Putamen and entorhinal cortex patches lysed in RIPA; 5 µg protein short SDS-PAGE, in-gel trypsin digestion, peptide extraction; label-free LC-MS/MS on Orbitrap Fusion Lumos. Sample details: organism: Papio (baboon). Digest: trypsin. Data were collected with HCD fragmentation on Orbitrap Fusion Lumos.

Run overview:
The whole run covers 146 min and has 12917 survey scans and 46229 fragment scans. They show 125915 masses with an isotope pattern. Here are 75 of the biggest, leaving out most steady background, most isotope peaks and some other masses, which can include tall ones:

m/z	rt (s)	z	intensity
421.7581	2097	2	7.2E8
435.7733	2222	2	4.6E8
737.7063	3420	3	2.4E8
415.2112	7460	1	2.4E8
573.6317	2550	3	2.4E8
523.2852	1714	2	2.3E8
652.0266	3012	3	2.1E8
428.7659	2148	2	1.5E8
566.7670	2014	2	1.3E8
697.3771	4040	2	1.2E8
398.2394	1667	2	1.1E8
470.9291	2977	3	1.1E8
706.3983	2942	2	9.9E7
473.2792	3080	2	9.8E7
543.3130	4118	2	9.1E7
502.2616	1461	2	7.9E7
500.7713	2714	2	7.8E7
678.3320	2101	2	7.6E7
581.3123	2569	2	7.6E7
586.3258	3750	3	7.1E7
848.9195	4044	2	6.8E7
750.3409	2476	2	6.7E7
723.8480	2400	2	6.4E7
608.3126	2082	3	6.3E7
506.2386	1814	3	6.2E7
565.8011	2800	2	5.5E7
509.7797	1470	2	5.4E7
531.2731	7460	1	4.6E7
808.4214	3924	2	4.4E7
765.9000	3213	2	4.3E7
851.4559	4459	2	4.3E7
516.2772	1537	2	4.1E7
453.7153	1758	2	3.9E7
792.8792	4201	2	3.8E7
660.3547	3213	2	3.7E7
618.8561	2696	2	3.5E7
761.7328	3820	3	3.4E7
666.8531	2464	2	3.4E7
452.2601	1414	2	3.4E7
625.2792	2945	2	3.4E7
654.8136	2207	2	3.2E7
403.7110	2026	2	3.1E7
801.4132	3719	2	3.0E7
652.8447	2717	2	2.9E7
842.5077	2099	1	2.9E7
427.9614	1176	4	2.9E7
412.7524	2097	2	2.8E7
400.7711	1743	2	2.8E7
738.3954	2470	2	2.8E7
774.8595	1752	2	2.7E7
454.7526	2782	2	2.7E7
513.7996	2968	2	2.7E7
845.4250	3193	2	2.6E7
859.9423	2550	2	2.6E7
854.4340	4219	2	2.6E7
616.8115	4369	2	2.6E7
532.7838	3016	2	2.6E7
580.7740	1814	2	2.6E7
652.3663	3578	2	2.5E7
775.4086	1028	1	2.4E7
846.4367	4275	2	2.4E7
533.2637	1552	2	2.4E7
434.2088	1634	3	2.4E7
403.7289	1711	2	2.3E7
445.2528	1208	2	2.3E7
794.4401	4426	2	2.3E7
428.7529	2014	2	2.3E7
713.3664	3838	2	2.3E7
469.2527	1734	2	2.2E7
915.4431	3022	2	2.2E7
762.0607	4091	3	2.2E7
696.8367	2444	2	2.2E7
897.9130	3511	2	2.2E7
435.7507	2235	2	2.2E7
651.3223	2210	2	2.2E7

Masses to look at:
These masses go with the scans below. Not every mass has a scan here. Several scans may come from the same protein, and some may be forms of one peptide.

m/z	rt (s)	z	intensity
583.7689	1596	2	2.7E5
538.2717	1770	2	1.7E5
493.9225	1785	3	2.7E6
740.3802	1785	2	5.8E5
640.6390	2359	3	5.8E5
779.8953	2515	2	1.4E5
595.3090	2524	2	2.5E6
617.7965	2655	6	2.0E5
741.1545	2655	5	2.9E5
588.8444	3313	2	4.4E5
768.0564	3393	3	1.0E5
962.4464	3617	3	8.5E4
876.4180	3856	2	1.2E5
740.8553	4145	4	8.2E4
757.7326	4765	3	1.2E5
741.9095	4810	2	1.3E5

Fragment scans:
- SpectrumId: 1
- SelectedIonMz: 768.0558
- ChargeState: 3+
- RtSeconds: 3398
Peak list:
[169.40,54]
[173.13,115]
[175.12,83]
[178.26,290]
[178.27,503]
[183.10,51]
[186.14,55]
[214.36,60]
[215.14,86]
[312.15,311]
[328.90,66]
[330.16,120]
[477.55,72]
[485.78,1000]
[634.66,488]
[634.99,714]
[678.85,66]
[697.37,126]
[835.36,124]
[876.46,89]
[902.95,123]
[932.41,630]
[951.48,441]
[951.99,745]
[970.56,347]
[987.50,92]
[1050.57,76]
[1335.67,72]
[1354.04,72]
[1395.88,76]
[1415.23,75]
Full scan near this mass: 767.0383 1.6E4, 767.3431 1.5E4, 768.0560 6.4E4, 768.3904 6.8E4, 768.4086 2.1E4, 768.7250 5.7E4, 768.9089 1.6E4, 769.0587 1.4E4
Assignment: DTLAPPQAN[Deamidated]GGPPDPGFLRPQR
Estimated probability: 90%
Protein: SET binding factor 1 (SBF1, A0A2I3MBX1, Papio anubis)
Ions assigned: 485.78 (y8^2+), 951.99 (y18^2+ 13C), 951.48 (y18^2+), 970.56 (y8), 312.15 (b3-H2O), 697.37 (y13^2+), 902.95 (y17^2+), 330.16 (b3), 215.14 (int TL), 175.12 (y1)

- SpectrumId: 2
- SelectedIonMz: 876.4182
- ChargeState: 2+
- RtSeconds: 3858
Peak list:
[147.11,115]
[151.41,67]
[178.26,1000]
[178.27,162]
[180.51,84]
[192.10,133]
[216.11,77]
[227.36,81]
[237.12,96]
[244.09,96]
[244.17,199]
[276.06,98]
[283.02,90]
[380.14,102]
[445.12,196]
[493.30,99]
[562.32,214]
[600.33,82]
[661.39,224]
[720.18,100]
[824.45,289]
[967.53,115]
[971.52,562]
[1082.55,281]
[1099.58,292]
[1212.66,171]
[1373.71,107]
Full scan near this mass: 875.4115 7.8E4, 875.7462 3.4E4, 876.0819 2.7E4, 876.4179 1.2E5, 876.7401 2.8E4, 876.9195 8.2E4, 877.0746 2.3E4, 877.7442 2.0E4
Assignment: YTDC[Carbamidomethyl]LQFYVNSTLK
Estimated probability: 99%
Protein: Reticulon (RTN1, A0A096NVF6, Papio anubis)
Ions assigned: 971.52 (y8), 1099.58 (y9), 824.45 (y7), 1082.55 (y9-NH3), 661.39 (y6), 562.32 (y5), 1212.66 (y10), 147.11 (y1), 380.14 (b3), 276.06 (int DC[Carbamidomethyl]), 237.12 (a2)

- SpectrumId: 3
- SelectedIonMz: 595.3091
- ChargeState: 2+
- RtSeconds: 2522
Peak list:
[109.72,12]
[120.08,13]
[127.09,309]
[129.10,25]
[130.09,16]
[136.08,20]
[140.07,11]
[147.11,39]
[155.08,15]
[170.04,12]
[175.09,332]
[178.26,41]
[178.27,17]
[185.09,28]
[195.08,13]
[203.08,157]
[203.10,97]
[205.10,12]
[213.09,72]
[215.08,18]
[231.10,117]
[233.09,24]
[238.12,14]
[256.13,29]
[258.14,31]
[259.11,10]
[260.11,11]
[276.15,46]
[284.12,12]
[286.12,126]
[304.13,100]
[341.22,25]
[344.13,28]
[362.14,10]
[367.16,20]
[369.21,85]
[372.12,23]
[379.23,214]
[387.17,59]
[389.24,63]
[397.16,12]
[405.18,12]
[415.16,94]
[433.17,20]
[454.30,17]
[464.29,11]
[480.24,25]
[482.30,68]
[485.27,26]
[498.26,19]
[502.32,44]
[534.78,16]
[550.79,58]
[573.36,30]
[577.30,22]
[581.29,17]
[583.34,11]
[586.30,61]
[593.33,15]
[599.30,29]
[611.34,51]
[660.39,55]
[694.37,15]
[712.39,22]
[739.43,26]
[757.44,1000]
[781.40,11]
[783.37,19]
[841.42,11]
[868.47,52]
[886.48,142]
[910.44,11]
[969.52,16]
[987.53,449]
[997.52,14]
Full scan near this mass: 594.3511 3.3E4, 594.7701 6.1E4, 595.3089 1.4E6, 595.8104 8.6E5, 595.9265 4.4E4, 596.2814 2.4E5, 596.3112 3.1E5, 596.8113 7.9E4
Assignment: AMTEPSALIEK
Estimated probability: 99%
Protein: Microtubule-associated protein (MAP2, A0A8I5NUT6, Papio anubis)
Ions assigned: 757.44 (y7), 987.53 (y9), 175.09 (a2), 379.23 (y7^2+), 203.08 (b2), 886.48 (y8), 286.12 (b3-H2O), 231.10 (int TE), 304.13 (b3), 203.10 (int TE-CO), 415.16 (b4-H2O), 369.21 (int PSAL), 213.09 (int TE-H2O), 482.30 (int PSALI), 389.24 (y3), 586.30 (precursor-H2O^2+), 550.79 (y10-H2O^2+), 660.39 (y6), 868.47 (y8-H2O), 611.34 (int PSALIE), 276.15 (y2), 502.32 (y4), 147.11 (y1), 258.14 (y2-H2O), 573.36 (y5), 256.13 (int PSA), 185.09 (int PS), 344.13 (int MTE-H2O), 485.27 (y9-H2O^2+), 739.43 (y7-H2O), 129.10 (y1-H2O), 233.09 (int MT), 433.17 (b4), 783.37 (b8-H2O), 215.08 (int MT-H2O), 969.52 (y9-H2O), 130.09 (y1-NH3), 238.12 (int PSA-H2O), 205.10 (int MT-CO), 405.18 (a4), 362.14 (int MTE)

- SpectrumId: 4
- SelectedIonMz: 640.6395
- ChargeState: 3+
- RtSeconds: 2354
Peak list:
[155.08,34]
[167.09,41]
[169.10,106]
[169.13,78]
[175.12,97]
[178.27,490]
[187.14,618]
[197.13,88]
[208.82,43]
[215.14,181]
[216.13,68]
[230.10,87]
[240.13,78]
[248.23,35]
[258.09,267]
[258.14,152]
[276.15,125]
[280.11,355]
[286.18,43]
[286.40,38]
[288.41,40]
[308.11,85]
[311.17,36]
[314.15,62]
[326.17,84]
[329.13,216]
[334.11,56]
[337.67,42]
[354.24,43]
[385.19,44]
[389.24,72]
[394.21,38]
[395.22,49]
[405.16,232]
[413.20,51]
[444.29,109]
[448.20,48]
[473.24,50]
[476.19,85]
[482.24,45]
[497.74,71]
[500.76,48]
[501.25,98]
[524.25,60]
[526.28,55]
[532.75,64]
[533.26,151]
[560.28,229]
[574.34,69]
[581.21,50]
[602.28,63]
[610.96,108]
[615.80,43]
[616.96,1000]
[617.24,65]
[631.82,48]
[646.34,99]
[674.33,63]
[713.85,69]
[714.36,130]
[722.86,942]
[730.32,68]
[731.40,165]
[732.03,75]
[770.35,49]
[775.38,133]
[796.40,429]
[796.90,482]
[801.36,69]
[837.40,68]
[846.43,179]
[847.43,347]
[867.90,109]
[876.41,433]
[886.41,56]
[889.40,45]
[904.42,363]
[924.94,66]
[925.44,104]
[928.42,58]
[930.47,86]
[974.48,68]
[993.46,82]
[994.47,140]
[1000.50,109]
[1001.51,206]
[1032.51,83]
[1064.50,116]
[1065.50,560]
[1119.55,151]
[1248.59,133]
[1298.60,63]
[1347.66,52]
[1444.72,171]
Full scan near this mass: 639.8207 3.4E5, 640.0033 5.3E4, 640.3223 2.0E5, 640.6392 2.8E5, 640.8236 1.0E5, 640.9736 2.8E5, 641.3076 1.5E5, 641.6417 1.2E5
Assignment: APC[Carbamidomethyl]FPVESKEEEQIEK
Estimated probability: 99%
Protein: Microtubule-associated protein (MAP2, A0A8I5NUT6, Papio anubis)
Ions assigned: 616.96 (y15^3+), 722.86 (y12^2+), 796.90 (y13^2+ 13C), 876.41 (y14^2+), 796.40 (y13^2+), 904.42 (y7), 405.16 (int PC[Carbamidomethyl]F), 560.28 (y9^2+), 329.13 (b3), 1444.72 (y12), 258.14 (y2-H2O), 1119.55 (y9), 775.38 (y6), 1248.59 (y10), 276.15 (y2), 867.90 (y14-NH3^2+), 169.10 (b2), 925.44 (y15^2+ 13C), 646.34 (y5), 476.19 (b4), 326.17 (int PVE), 1032.51 (y8), 389.24 (y3), 713.85 (y12-H2O^2+), 801.36 (b7), 730.32 (int PC[Carbamidomethyl]FPVE), 924.94 (y15^2+), 674.33 (y11^2+), 886.41 (y7-H2O), 1347.66 (y11), 413.20 (int PVES), 473.24 (int FPVE), 448.20 (a4), 615.80 (y10-H2O^2+)

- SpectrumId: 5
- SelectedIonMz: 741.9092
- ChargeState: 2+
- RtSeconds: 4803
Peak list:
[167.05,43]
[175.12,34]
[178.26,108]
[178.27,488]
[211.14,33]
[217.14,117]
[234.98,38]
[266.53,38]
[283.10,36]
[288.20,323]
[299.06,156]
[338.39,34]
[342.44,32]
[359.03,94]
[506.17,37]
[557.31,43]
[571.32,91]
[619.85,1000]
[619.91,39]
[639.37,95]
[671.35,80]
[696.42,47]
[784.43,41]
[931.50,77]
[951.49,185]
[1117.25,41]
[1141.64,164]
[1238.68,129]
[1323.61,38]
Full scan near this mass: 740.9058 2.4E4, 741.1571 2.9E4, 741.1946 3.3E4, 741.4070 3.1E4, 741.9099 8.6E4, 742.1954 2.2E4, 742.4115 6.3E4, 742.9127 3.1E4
Assignment: MLPPLFLNPGDLR
Estimated probability: 99%
Protein: Cytochrome c oxidase subunit 2 (MT-CO2, P68297, Papio anubis)
Ions assigned: 619.85 (y11^2+), 288.20 (y2), 1141.64 (y10), 1238.68 (y11), 217.14 (a2), 571.32 (y10^2+), 671.35 (y6), 931.50 (y8), 557.31 (y5), 784.43 (y7), 175.12 (y1), 211.14 (int LP)

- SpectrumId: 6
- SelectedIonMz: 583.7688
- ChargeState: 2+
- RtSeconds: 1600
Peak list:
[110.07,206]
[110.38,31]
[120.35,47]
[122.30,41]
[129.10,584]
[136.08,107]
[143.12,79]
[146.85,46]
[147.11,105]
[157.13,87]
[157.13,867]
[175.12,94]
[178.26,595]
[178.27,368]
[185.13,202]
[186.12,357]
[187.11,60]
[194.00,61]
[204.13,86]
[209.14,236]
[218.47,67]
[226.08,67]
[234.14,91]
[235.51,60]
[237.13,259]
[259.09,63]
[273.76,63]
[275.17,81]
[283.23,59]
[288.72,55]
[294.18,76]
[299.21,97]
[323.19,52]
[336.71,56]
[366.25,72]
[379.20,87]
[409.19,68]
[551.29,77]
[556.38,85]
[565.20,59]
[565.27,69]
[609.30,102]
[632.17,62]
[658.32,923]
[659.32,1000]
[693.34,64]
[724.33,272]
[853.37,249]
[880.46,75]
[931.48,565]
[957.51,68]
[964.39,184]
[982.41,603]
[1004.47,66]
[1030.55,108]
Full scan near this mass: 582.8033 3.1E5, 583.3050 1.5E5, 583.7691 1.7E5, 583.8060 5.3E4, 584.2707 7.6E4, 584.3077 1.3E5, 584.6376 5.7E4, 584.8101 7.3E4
Assignment: unassigned

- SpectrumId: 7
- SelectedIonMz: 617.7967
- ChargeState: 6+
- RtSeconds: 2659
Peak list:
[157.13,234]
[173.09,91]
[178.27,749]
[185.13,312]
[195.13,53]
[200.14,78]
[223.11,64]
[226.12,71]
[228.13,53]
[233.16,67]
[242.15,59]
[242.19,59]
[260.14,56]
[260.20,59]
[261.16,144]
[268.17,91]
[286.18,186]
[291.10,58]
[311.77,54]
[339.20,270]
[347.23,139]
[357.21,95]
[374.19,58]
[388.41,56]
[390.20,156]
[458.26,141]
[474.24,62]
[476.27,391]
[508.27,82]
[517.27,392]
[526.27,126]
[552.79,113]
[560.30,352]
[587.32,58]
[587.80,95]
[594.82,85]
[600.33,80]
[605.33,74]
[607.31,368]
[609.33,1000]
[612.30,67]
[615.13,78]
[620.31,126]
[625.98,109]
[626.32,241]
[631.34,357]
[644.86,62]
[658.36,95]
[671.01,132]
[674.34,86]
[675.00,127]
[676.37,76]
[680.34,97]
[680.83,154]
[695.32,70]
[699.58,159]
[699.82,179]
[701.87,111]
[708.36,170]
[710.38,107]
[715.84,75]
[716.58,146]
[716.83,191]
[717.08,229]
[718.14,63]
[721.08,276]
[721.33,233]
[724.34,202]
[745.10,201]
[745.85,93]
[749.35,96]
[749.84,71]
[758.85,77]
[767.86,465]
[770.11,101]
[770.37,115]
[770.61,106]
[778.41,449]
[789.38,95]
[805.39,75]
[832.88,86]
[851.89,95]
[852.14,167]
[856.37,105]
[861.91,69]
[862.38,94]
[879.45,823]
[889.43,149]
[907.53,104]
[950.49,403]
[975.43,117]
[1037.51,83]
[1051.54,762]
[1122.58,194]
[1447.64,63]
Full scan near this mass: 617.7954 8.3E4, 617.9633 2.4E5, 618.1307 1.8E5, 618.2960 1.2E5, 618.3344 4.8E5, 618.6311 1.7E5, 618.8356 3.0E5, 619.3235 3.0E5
Assignment: VAKPDLVHQEAVDKEESYESSGEHESLTMESLK
Estimated probability: 90%
Protein: Microtubule-associated protein (MAP2, A0A8I5NUT6, Papio anubis)
Ions assigned: 767.86 (y14^2+), 476.27 (y4), 607.31 (y5), 626.32 (b17^3+ 13C), 724.34 (y13^2+), 708.36 (y6), 680.83 (y12^2+), 458.26 (y4-H2O), 347.23 (y3), 701.87 (b13^2+), 625.98 (b17^3+), 680.34 (b18^3+), 587.80 (y10^2+), 594.82 (b11^2+), 1037.51 (y9), 758.85 (y14-H2O^2+), 715.84 (y13-NH3^2+), 242.19 (y2-H2O), 260.20 (y2)
Further peaks fit a co-eluting peptide: LATATFAGIENK/2 at m/z 618.33, with 185.13 (b2), 261.16 (y2), 286.18 (b3), 357.21 (b4), 390.20 (y3), 560.30 (y5), 605.33 (b6), 631.34 (y6), 676.37 (b7), 778.41 (y7), 879.45 (y8), 950.49 (y9), 1051.54 (y10), 1122.58 (y11)

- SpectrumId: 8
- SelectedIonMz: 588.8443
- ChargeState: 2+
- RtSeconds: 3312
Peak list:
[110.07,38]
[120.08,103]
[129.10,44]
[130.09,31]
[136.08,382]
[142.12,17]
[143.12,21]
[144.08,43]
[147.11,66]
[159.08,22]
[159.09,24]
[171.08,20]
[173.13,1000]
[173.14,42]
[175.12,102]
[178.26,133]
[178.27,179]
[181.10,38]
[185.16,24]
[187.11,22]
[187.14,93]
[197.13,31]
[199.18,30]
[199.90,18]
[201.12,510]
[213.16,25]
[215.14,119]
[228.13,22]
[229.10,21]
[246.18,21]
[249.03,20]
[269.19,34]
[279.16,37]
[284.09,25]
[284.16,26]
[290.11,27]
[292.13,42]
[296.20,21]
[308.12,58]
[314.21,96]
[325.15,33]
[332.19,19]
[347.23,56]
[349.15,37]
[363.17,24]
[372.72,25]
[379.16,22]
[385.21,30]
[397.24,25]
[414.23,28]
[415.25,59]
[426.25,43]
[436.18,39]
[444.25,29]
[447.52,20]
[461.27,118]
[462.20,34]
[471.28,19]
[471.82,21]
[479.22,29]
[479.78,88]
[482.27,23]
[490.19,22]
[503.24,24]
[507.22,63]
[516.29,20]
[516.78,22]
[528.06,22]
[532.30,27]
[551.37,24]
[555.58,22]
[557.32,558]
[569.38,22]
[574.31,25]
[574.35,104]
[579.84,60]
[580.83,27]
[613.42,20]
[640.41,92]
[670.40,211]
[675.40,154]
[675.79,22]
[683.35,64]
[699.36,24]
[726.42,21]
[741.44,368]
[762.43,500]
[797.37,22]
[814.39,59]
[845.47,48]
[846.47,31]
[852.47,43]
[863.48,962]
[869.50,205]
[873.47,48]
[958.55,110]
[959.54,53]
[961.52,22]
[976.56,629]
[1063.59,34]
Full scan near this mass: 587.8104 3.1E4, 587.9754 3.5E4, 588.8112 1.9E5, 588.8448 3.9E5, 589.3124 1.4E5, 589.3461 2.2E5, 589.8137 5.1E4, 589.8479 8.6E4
Assignment: SLLTSTINSIK
Estimated probability: 99%
Protein: Unconventional myosin-Va (A0A2I3LUX1, Papio anubis)
Ions assigned: 173.13 (a2), 863.48 (y8), 976.56 (y9), 201.12 (b2), 762.43 (y7), 675.40 (y6), 215.14 (int LT), 461.27 (y4), 958.55 (y9-H2O), 574.35 (y5), 314.21 (b3), 187.14 (int LT-CO), 479.78 (y9-H2O^2+), 147.11 (y1), 579.84 (precursor-H2O^2+), 415.25 (b4), 347.23 (y3), 959.54 (y9-NH3), 845.47 (y8-H2O), 129.10 (y1-H2O), 130.09 (y1-NH3), 197.13 (int LT-H2O), 444.25 (y4-NH3), 397.24 (b4-H2O), 372.72 (y7-H2O^2+), 228.13 (int IN), 296.20 (b3-H2O)

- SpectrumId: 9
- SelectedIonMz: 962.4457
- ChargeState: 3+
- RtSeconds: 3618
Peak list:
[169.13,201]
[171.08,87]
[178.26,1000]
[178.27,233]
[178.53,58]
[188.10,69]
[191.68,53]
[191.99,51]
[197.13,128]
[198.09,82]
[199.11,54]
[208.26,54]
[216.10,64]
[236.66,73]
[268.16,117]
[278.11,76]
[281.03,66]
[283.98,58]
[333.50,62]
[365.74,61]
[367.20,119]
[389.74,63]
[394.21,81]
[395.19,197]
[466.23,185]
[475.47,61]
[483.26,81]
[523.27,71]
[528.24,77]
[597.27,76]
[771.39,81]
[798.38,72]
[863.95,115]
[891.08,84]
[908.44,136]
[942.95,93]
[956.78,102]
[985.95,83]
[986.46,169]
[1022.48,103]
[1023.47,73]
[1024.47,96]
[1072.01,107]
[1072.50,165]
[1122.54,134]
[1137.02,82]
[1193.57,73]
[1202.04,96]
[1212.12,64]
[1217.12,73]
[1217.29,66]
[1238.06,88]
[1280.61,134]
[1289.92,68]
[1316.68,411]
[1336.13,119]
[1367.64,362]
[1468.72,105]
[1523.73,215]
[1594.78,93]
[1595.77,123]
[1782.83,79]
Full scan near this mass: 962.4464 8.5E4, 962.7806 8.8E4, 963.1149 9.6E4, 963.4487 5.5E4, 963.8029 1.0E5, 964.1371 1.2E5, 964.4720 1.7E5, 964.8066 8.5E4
Assignment: QSPVAMETASTGMAGVSSAVDHTFSTTSK
Estimated probability: 99%
Protein: Reticulon (RTN1, A0A096NVF6, Papio anubis)
Ions assigned: 1367.64 (y13), 1523.73 (y15), 395.19 (b4-NH3), 466.23 (b5-NH3), 986.46 (y20^2+ 13C), 908.44 (y8), 1122.54 (y10), 1280.61 (y12), 268.16 (int PVA), 1072.01 (y22^2+), 956.78 (precursor-NH3^3+), 1202.04 (y24^2+), 1594.78 (y16), 985.95 (y20^2+), 198.09 (b2-H2O), 483.26 (b5), 394.21 (b4-H2O), 771.39 (y7), 1782.83 (y18), 528.24 (int PVAME), 597.27 (b6-NH3), 1023.47 (y9), 1193.57 (y11), 523.27 (y5), 188.10 (a2), 216.10 (b2)

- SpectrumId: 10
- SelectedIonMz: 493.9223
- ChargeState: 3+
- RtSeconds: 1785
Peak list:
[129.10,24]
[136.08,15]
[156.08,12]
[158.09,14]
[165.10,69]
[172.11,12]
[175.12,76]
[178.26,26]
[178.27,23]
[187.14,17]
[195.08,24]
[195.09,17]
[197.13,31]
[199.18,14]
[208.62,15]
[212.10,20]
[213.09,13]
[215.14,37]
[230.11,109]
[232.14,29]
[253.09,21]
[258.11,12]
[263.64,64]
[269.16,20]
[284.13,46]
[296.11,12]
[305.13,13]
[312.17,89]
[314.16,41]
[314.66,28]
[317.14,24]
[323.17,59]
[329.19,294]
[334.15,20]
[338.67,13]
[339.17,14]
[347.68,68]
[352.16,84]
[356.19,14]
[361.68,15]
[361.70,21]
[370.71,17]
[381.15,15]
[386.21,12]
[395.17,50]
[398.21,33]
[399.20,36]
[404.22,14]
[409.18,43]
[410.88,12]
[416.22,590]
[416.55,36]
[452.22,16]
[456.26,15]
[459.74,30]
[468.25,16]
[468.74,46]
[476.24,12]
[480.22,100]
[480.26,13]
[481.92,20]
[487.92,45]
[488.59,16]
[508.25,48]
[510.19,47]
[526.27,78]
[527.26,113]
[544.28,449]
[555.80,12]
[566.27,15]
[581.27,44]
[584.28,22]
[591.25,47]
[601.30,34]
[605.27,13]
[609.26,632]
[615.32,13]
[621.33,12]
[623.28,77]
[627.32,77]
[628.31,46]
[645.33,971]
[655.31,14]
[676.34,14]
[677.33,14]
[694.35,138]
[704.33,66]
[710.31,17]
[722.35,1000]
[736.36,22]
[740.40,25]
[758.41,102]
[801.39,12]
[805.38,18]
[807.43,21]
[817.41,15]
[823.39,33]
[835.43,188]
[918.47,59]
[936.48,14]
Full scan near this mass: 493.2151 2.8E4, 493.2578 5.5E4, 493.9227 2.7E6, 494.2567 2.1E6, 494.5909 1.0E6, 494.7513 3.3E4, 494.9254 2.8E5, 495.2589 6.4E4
Assignment: VDHGAEIITQSPGR
Estimated probability: 99%
Protein: Microtubule-associated protein (MAP2, A0A8I5NUT6, Papio anubis)
Ions assigned: 722.35 (b7), 645.33 (y6), 609.26 (b6), 416.22 (y4), 544.28 (y5), 329.19 (y3), 835.43 (b8), 694.35 (a7), 527.26 (y5-NH3), 230.11 (int TQ), 758.41 (y7), 480.22 (b5), 312.17 (y3-NH3), 352.16 (b3), 526.27 (y5-H2O), 627.32 (y6-H2O), 175.12 (y1), 165.10 (y3^2+), 704.33 (b7-H2O), 263.64 (y5-H2O^2+), 323.17 (y6^2+), 918.47 (b9-H2O), 395.17 (int HGAE), 591.25 (b6-H2O), 468.74 (b9^2+), 487.92 (precursor-H2O^3+), 581.27 (a6), 409.18 (b4), 314.16 (y6-H2O^2+), 215.14 (int IT), 399.20 (y4-NH3), 398.21 (y4-H2O), 197.13 (int IT-H2O), 459.74 (b9-H2O^2+), 232.14 (y2), 314.66 (y6-NH3^2+), 740.40 (y7-H2O), 317.14 (int TQS), 253.09 (int DH), 807.43 (a8), 334.15 (b3-H2O), 212.10 (int TQ-H2O), 370.71 (y7-H2O^2+), 187.14 (int IT-CO), 195.09 (int HG), 452.22 (a5), 361.68 (b7^2+), 817.41 (b8-H2O), 381.15 (int DHGA), 208.62 (y4^2+), 158.09 (y1-NH3), 936.48 (b9), 305.13 (b6^2+), 258.11 (int GAE), 555.80 (y11-H2O^2+)

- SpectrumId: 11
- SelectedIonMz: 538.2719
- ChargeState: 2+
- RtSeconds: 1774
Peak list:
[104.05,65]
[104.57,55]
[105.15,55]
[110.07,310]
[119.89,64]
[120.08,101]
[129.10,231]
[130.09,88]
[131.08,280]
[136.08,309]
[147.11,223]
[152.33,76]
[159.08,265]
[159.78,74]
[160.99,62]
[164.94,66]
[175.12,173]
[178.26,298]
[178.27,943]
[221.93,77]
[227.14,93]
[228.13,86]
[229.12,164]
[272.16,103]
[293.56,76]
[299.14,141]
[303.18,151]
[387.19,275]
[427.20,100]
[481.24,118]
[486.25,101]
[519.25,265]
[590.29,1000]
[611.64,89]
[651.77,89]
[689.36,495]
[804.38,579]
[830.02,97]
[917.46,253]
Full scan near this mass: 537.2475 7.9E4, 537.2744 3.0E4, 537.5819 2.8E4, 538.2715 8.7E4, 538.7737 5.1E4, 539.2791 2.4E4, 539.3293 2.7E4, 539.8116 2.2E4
Assignment: SALDVASEQR
Estimated probability: 99%
Protein: SET binding factor 1 (SBF1, A0A2I3MBX1, Papio anubis)
Ions assigned: 590.29 (y5), 804.38 (y7), 689.36 (y6), 131.08 (a2), 387.19 (b4), 159.08 (b2), 519.25 (y4), 917.46 (y8), 175.12 (y1), 229.12 (int LD), 303.18 (y2), 272.16 (b3), 486.25 (b5)

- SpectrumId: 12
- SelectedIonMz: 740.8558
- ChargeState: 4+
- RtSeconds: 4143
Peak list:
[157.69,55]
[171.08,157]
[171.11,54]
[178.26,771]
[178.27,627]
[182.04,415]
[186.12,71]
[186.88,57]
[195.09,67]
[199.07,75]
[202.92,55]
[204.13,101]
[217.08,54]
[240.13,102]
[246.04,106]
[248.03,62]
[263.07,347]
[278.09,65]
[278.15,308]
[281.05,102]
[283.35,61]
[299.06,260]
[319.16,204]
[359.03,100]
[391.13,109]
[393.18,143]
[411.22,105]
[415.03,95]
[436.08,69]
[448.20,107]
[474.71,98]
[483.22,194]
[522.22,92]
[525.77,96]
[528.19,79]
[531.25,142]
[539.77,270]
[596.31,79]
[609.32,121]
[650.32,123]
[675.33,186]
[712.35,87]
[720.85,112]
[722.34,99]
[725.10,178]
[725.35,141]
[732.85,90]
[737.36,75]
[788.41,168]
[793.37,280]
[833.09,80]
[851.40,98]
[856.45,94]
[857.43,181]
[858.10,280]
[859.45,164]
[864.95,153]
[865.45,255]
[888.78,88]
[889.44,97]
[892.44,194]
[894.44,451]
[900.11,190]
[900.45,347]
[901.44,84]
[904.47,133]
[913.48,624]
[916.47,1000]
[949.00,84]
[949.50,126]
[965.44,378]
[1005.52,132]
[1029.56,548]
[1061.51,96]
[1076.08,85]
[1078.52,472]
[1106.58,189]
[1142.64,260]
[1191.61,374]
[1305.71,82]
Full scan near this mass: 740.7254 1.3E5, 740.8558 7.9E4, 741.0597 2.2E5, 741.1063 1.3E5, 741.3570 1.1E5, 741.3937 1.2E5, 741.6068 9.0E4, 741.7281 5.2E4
Assignment: DM[Oxidation]QGTEEEKAPPALFGHTLVASLEDMK
Estimated probability: 99%
Protein: Microtubule-associated protein (MAP2, A0A8I5NUT6, Papio anubis)
Ions assigned: 913.48 (y17^2+), 263.07 (b2), 900.45 (y25^3+ 13C), 278.15 (y2), 793.37 (y7), 865.45 (y16^2+ 13C), 892.44 (y8), 900.11 (y25^3+), 1106.58 (y10), 857.43 (y24^3+), 864.95 (y16^2+), 393.18 (y3), 904.47 (y17-H2O^2+), 1005.52 (y9), 949.50 (y18^2+ 13C), 609.32 (y17^3+), 391.13 (b3), 722.34 (y6), 856.45 (y16-NH3^2+), 522.22 (y4), 949.00 (y18^2+), 199.07 (b2-CH4SO)

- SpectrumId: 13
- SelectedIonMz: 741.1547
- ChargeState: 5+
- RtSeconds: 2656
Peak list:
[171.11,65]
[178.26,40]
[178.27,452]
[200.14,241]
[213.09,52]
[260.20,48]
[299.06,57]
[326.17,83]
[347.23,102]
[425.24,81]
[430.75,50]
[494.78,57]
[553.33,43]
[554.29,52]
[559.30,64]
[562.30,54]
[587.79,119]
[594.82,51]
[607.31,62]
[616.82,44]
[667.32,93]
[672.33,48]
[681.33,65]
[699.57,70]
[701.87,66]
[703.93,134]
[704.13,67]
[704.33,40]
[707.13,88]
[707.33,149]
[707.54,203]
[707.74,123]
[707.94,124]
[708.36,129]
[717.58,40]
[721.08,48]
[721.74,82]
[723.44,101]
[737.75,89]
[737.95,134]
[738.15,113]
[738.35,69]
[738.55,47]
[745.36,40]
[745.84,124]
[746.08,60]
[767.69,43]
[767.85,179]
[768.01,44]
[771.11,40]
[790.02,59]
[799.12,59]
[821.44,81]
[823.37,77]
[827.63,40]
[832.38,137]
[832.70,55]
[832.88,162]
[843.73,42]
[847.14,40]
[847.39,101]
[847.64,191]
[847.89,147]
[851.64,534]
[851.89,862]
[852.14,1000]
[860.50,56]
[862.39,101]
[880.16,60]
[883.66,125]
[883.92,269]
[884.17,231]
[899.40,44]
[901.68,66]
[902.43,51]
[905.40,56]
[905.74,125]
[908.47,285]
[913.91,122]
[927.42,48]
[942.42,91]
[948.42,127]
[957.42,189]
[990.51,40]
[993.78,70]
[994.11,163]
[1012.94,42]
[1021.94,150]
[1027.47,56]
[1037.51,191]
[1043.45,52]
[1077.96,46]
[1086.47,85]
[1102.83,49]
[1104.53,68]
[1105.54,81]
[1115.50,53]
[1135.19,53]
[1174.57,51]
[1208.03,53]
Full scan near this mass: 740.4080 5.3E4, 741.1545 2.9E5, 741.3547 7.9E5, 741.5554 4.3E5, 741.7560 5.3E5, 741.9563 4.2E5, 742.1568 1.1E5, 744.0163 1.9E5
The same neutral mass as scan 7, in a different charge state and at about the same time. Shared peaks include scan 7's b13^2+, y2, y3, y5, y6, y9, y10^2+ and y14^2+.
Assignment: VAKPDLVHQEAVDKEESYESSGEHESLTMESLK
Estimated probability: 99%
Protein: Microtubule-associated protein (MAP2, A0A8I5NUT6, Papio anubis)
Ions assigned: 908.47 (y8), 707.54 (y31^5+ 13C2), 1037.51 (y9), 957.42 (y17^2+), 767.85 (y14^2+), 994.11 (y26^3+ 13C), 832.88 (y15^2+ 13C), 1021.94 (y18^2+), 707.33 (y31^5+ 13C), 832.38 (y15^2+), 737.95 (precursor-NH3^5+ 13C), 708.36 (y6), 948.42 (y17-H2O^2+), 905.74 (y24^3+ 13C), 707.74 (y31^5+ 13C3), 913.91 (y16^2+), 587.79 (y10^2+), 738.15 (precursor-NH3^5+ 13C2), 347.23 (y3), 723.44 (b7), 862.39 (y23^3+), 737.75 (precursor-NH3^5+), 707.13 (y31^5+), 1086.47 (y19^2+), 326.17 (int PDL), 425.24 (int PDLV), 821.44 (y7), 823.37 (y15-H2O^2+), 993.78 (y26^3+), 738.35 (precursor-NH3^5+ 13C3), 701.87 (b13^2+), 171.11 (b2), 559.30 (b10^2+), 607.31 (y5), 494.78 (b9^2+), 860.50 (b8), 905.40 (y24^3+), 562.30 (int PDLVH), 1208.03 (y21^2+), 1135.19 (y30^3+), 1174.57 (y10), 594.82 (b11^2+), 430.75 (b8^2+), 1102.83 (y29^3+), 260.20 (y2), 1077.96 (y19-NH3^2+), 1012.94 (y18-H2O^2+)

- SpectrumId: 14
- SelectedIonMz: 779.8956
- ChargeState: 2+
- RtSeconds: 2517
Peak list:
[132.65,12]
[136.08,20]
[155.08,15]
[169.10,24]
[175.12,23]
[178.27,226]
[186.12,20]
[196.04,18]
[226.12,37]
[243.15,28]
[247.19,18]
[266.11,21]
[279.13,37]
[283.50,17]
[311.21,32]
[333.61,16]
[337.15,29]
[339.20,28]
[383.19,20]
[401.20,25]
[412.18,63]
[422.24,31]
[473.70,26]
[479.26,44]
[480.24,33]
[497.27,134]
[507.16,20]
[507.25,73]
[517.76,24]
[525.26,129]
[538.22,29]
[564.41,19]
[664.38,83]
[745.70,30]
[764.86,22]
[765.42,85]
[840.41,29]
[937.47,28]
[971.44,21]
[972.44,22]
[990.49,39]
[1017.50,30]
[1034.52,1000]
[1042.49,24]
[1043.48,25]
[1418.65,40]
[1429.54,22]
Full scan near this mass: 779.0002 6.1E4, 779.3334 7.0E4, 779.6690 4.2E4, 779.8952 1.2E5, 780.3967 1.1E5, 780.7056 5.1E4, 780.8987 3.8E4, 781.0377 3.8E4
Assignment: GEGPAIPGDTPPPTPR
Estimated probability: 90%
Protein: PTPRF interacting protein alpha 3 (PPFIA3, A0A0A0MW11, Papio anubis)
Ions assigned: 1034.52 (y10), 497.27 (a6), 525.26 (b6), 765.42 (y7), 664.38 (y6), 507.25 (b6-H2O), 412.18 (b5), 226.12 (int GPA), 1017.50 (y10-NH3), 937.47 (y9), 339.20 (int GPAI), 169.10 (int PA), 517.76 (y10^2+), 175.12 (y1), 383.19 (int IPGD), 155.08 (int GP)

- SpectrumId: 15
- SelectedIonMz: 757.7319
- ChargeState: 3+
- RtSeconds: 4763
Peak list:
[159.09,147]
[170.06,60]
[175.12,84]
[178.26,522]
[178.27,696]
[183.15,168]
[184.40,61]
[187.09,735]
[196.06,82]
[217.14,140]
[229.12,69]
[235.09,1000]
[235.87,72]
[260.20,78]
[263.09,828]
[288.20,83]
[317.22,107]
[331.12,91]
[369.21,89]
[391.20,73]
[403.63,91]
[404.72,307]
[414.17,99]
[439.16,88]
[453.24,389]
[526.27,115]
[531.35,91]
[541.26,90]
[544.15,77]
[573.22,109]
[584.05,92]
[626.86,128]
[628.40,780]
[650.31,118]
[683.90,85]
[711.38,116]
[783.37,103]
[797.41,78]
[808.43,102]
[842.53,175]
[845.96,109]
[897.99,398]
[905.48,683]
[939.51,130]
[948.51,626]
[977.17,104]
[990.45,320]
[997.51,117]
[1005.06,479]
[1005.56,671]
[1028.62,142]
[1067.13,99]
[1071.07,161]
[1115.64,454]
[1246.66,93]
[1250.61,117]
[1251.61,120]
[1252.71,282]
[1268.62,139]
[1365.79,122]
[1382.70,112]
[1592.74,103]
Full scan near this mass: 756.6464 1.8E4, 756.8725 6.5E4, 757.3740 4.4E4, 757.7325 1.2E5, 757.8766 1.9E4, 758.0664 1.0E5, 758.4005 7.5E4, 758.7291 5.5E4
Assignment: MMITSQDVLHSWTIPTLGLK
Estimated probability: 99%
Protein: Cytochrome c oxidase subunit 2 (MT-CO2, P68297, Papio anubis)
Ions assigned: 235.09 (a2), 263.09 (b2), 628.40 (y6), 1005.56 (y18^2+ 13C), 948.51 (y17^2+), 1005.06 (y18^2+), 1115.64 (y10), 897.99 (y16^2+), 1252.71 (y11), 842.53 (y8), 159.09 (imm(W)), 1028.62 (y9), 939.51 (y17-H2O^2+), 626.86 (y11^2+), 1365.79 (y12), 845.96 (y15-NH3^2+), 317.22 (y3), 331.12 (int SQD), 531.35 (y5), 369.21 (int PTLG), 260.20 (y2)

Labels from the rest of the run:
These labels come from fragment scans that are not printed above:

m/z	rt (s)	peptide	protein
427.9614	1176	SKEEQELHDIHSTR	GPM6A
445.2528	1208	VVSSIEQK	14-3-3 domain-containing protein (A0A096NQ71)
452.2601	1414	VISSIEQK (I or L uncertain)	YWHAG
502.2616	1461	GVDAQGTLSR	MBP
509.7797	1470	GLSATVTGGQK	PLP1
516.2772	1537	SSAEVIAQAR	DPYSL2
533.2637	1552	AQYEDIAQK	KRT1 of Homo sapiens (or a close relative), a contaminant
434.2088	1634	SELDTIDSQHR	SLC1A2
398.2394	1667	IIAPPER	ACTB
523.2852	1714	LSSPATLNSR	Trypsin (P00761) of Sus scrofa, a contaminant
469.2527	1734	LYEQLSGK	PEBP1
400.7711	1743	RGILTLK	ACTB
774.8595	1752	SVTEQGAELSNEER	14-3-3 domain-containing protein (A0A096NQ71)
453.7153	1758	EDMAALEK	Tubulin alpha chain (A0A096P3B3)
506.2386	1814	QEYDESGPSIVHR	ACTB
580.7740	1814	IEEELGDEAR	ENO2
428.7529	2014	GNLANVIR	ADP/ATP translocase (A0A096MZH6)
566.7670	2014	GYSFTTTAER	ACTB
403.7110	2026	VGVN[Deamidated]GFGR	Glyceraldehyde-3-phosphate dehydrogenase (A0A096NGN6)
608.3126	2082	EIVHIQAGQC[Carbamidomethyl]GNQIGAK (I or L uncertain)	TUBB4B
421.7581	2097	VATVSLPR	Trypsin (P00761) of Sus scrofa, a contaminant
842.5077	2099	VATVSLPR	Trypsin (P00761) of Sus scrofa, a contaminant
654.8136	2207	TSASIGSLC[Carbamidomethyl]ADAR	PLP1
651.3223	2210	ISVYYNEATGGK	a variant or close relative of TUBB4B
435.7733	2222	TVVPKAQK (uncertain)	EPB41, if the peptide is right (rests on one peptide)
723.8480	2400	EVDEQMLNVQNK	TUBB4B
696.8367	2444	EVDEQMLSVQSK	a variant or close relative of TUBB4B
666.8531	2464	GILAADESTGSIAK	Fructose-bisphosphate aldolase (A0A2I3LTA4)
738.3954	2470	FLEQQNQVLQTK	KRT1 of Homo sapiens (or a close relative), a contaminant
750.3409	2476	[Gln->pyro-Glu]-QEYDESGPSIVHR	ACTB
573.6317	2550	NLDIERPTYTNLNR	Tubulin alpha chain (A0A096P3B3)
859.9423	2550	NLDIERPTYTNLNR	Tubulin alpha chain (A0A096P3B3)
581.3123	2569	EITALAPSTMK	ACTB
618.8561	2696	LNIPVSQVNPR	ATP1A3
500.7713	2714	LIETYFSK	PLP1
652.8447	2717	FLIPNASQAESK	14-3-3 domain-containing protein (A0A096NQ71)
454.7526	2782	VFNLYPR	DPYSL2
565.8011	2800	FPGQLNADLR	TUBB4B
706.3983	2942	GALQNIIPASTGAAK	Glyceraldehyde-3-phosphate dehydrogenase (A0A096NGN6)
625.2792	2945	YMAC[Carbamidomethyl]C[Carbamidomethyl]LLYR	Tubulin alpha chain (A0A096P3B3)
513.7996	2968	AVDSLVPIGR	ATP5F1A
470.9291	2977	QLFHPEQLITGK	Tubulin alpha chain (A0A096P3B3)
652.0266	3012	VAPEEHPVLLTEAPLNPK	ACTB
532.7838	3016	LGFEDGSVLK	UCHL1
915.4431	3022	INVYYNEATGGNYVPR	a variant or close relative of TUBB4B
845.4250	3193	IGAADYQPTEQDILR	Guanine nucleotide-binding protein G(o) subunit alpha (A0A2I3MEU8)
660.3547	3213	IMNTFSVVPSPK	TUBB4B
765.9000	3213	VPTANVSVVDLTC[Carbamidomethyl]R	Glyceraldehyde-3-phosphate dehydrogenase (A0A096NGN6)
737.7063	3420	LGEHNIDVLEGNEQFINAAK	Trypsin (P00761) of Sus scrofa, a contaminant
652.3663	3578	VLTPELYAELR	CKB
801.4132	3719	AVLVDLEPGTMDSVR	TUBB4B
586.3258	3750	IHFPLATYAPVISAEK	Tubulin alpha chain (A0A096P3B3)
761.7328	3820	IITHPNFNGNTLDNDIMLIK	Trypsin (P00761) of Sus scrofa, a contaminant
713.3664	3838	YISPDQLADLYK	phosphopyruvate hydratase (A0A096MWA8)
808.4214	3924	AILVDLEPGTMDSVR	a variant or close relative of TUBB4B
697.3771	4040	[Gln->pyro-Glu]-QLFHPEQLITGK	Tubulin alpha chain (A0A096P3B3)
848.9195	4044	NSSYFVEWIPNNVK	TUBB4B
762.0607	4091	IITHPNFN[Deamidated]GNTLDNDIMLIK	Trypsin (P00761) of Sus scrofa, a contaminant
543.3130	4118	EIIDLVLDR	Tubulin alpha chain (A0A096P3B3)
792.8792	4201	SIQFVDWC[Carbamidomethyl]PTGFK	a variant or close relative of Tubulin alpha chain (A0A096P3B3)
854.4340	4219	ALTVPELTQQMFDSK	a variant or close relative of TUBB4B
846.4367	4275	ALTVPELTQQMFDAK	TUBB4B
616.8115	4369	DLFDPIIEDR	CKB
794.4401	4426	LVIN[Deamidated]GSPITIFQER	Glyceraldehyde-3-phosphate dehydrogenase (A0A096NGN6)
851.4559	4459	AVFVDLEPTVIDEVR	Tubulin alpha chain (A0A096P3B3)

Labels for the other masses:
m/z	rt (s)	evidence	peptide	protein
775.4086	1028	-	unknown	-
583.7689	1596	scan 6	unknown	-
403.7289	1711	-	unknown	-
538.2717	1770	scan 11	SALDVASEQR	SBF1
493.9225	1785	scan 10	VDHGAEIITQSPGR	MAP2
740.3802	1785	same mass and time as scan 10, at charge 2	VDHGAEIITQSPGR	MAP2
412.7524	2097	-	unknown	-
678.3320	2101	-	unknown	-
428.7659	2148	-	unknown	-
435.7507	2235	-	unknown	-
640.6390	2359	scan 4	APC[Carbamidomethyl]FPVESKEEEQIEK	MAP2
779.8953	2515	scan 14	GEGPAIPGDTPPPTPR	PPFIA3
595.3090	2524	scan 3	AMTEPSALIEK	MAP2
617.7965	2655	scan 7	VAKPDLVHQEAVDKEESYESSGEHESLTMESLK	MAP2
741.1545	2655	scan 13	VAKPDLVHQEAVDKEESYESSGEHESLTMESLK	MAP2
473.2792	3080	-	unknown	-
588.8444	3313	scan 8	SLLTSTINSIK	Unconventional myosin-Va (A0A2I3LUX1)
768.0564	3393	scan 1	DTLAPPQAN[Deamidated]GGPPDPGFLRPQR	SBF1
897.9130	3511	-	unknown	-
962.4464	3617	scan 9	QSPVAMETASTGMAGVSSAVDHTFSTTSK	RTN1
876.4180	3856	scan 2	YTDC[Carbamidomethyl]LQFYVNSTLK	RTN1
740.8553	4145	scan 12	DM[Oxidation]QGTEEEKAPPALFGHTLVASLEDMK	MAP2
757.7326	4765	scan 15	MMITSQDVLHSWTIPTLGLK	MT-CO2
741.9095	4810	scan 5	MLPPLFLNPGDLR	MT-CO2
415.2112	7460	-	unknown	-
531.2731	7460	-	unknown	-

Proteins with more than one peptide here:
- Scans 1 and 11: 2 peptides of SET binding factor 1 (SBF1, A0A2I3MBX1, Papio anubis). These scans cover residues 827-836 and 1433-1454 of its 2109 residues.
- Scans 2 and 9: 2 peptides of Reticulon (RTN1, A0A096NVF6, Papio anubis). These scans cover residues 70-98 and 675-688 of its 776 residues.
- Scans 3, 4, 7, 10, 12 and 13: 5 peptides of Microtubule-associated protein (MAP2, A0A8I5NUT6, Papio anubis). These scans cover residues 294-320, 602-612, 838-853, 1196-1228 and 1911-1924 of its 1994 residues.
- Scans 5 and 15: 2 peptides of Cytochrome c oxidase subunit 2 (MT-CO2, P68297, Papio anubis). These scans cover residues 122-134 and 152-171 of its 227 residues.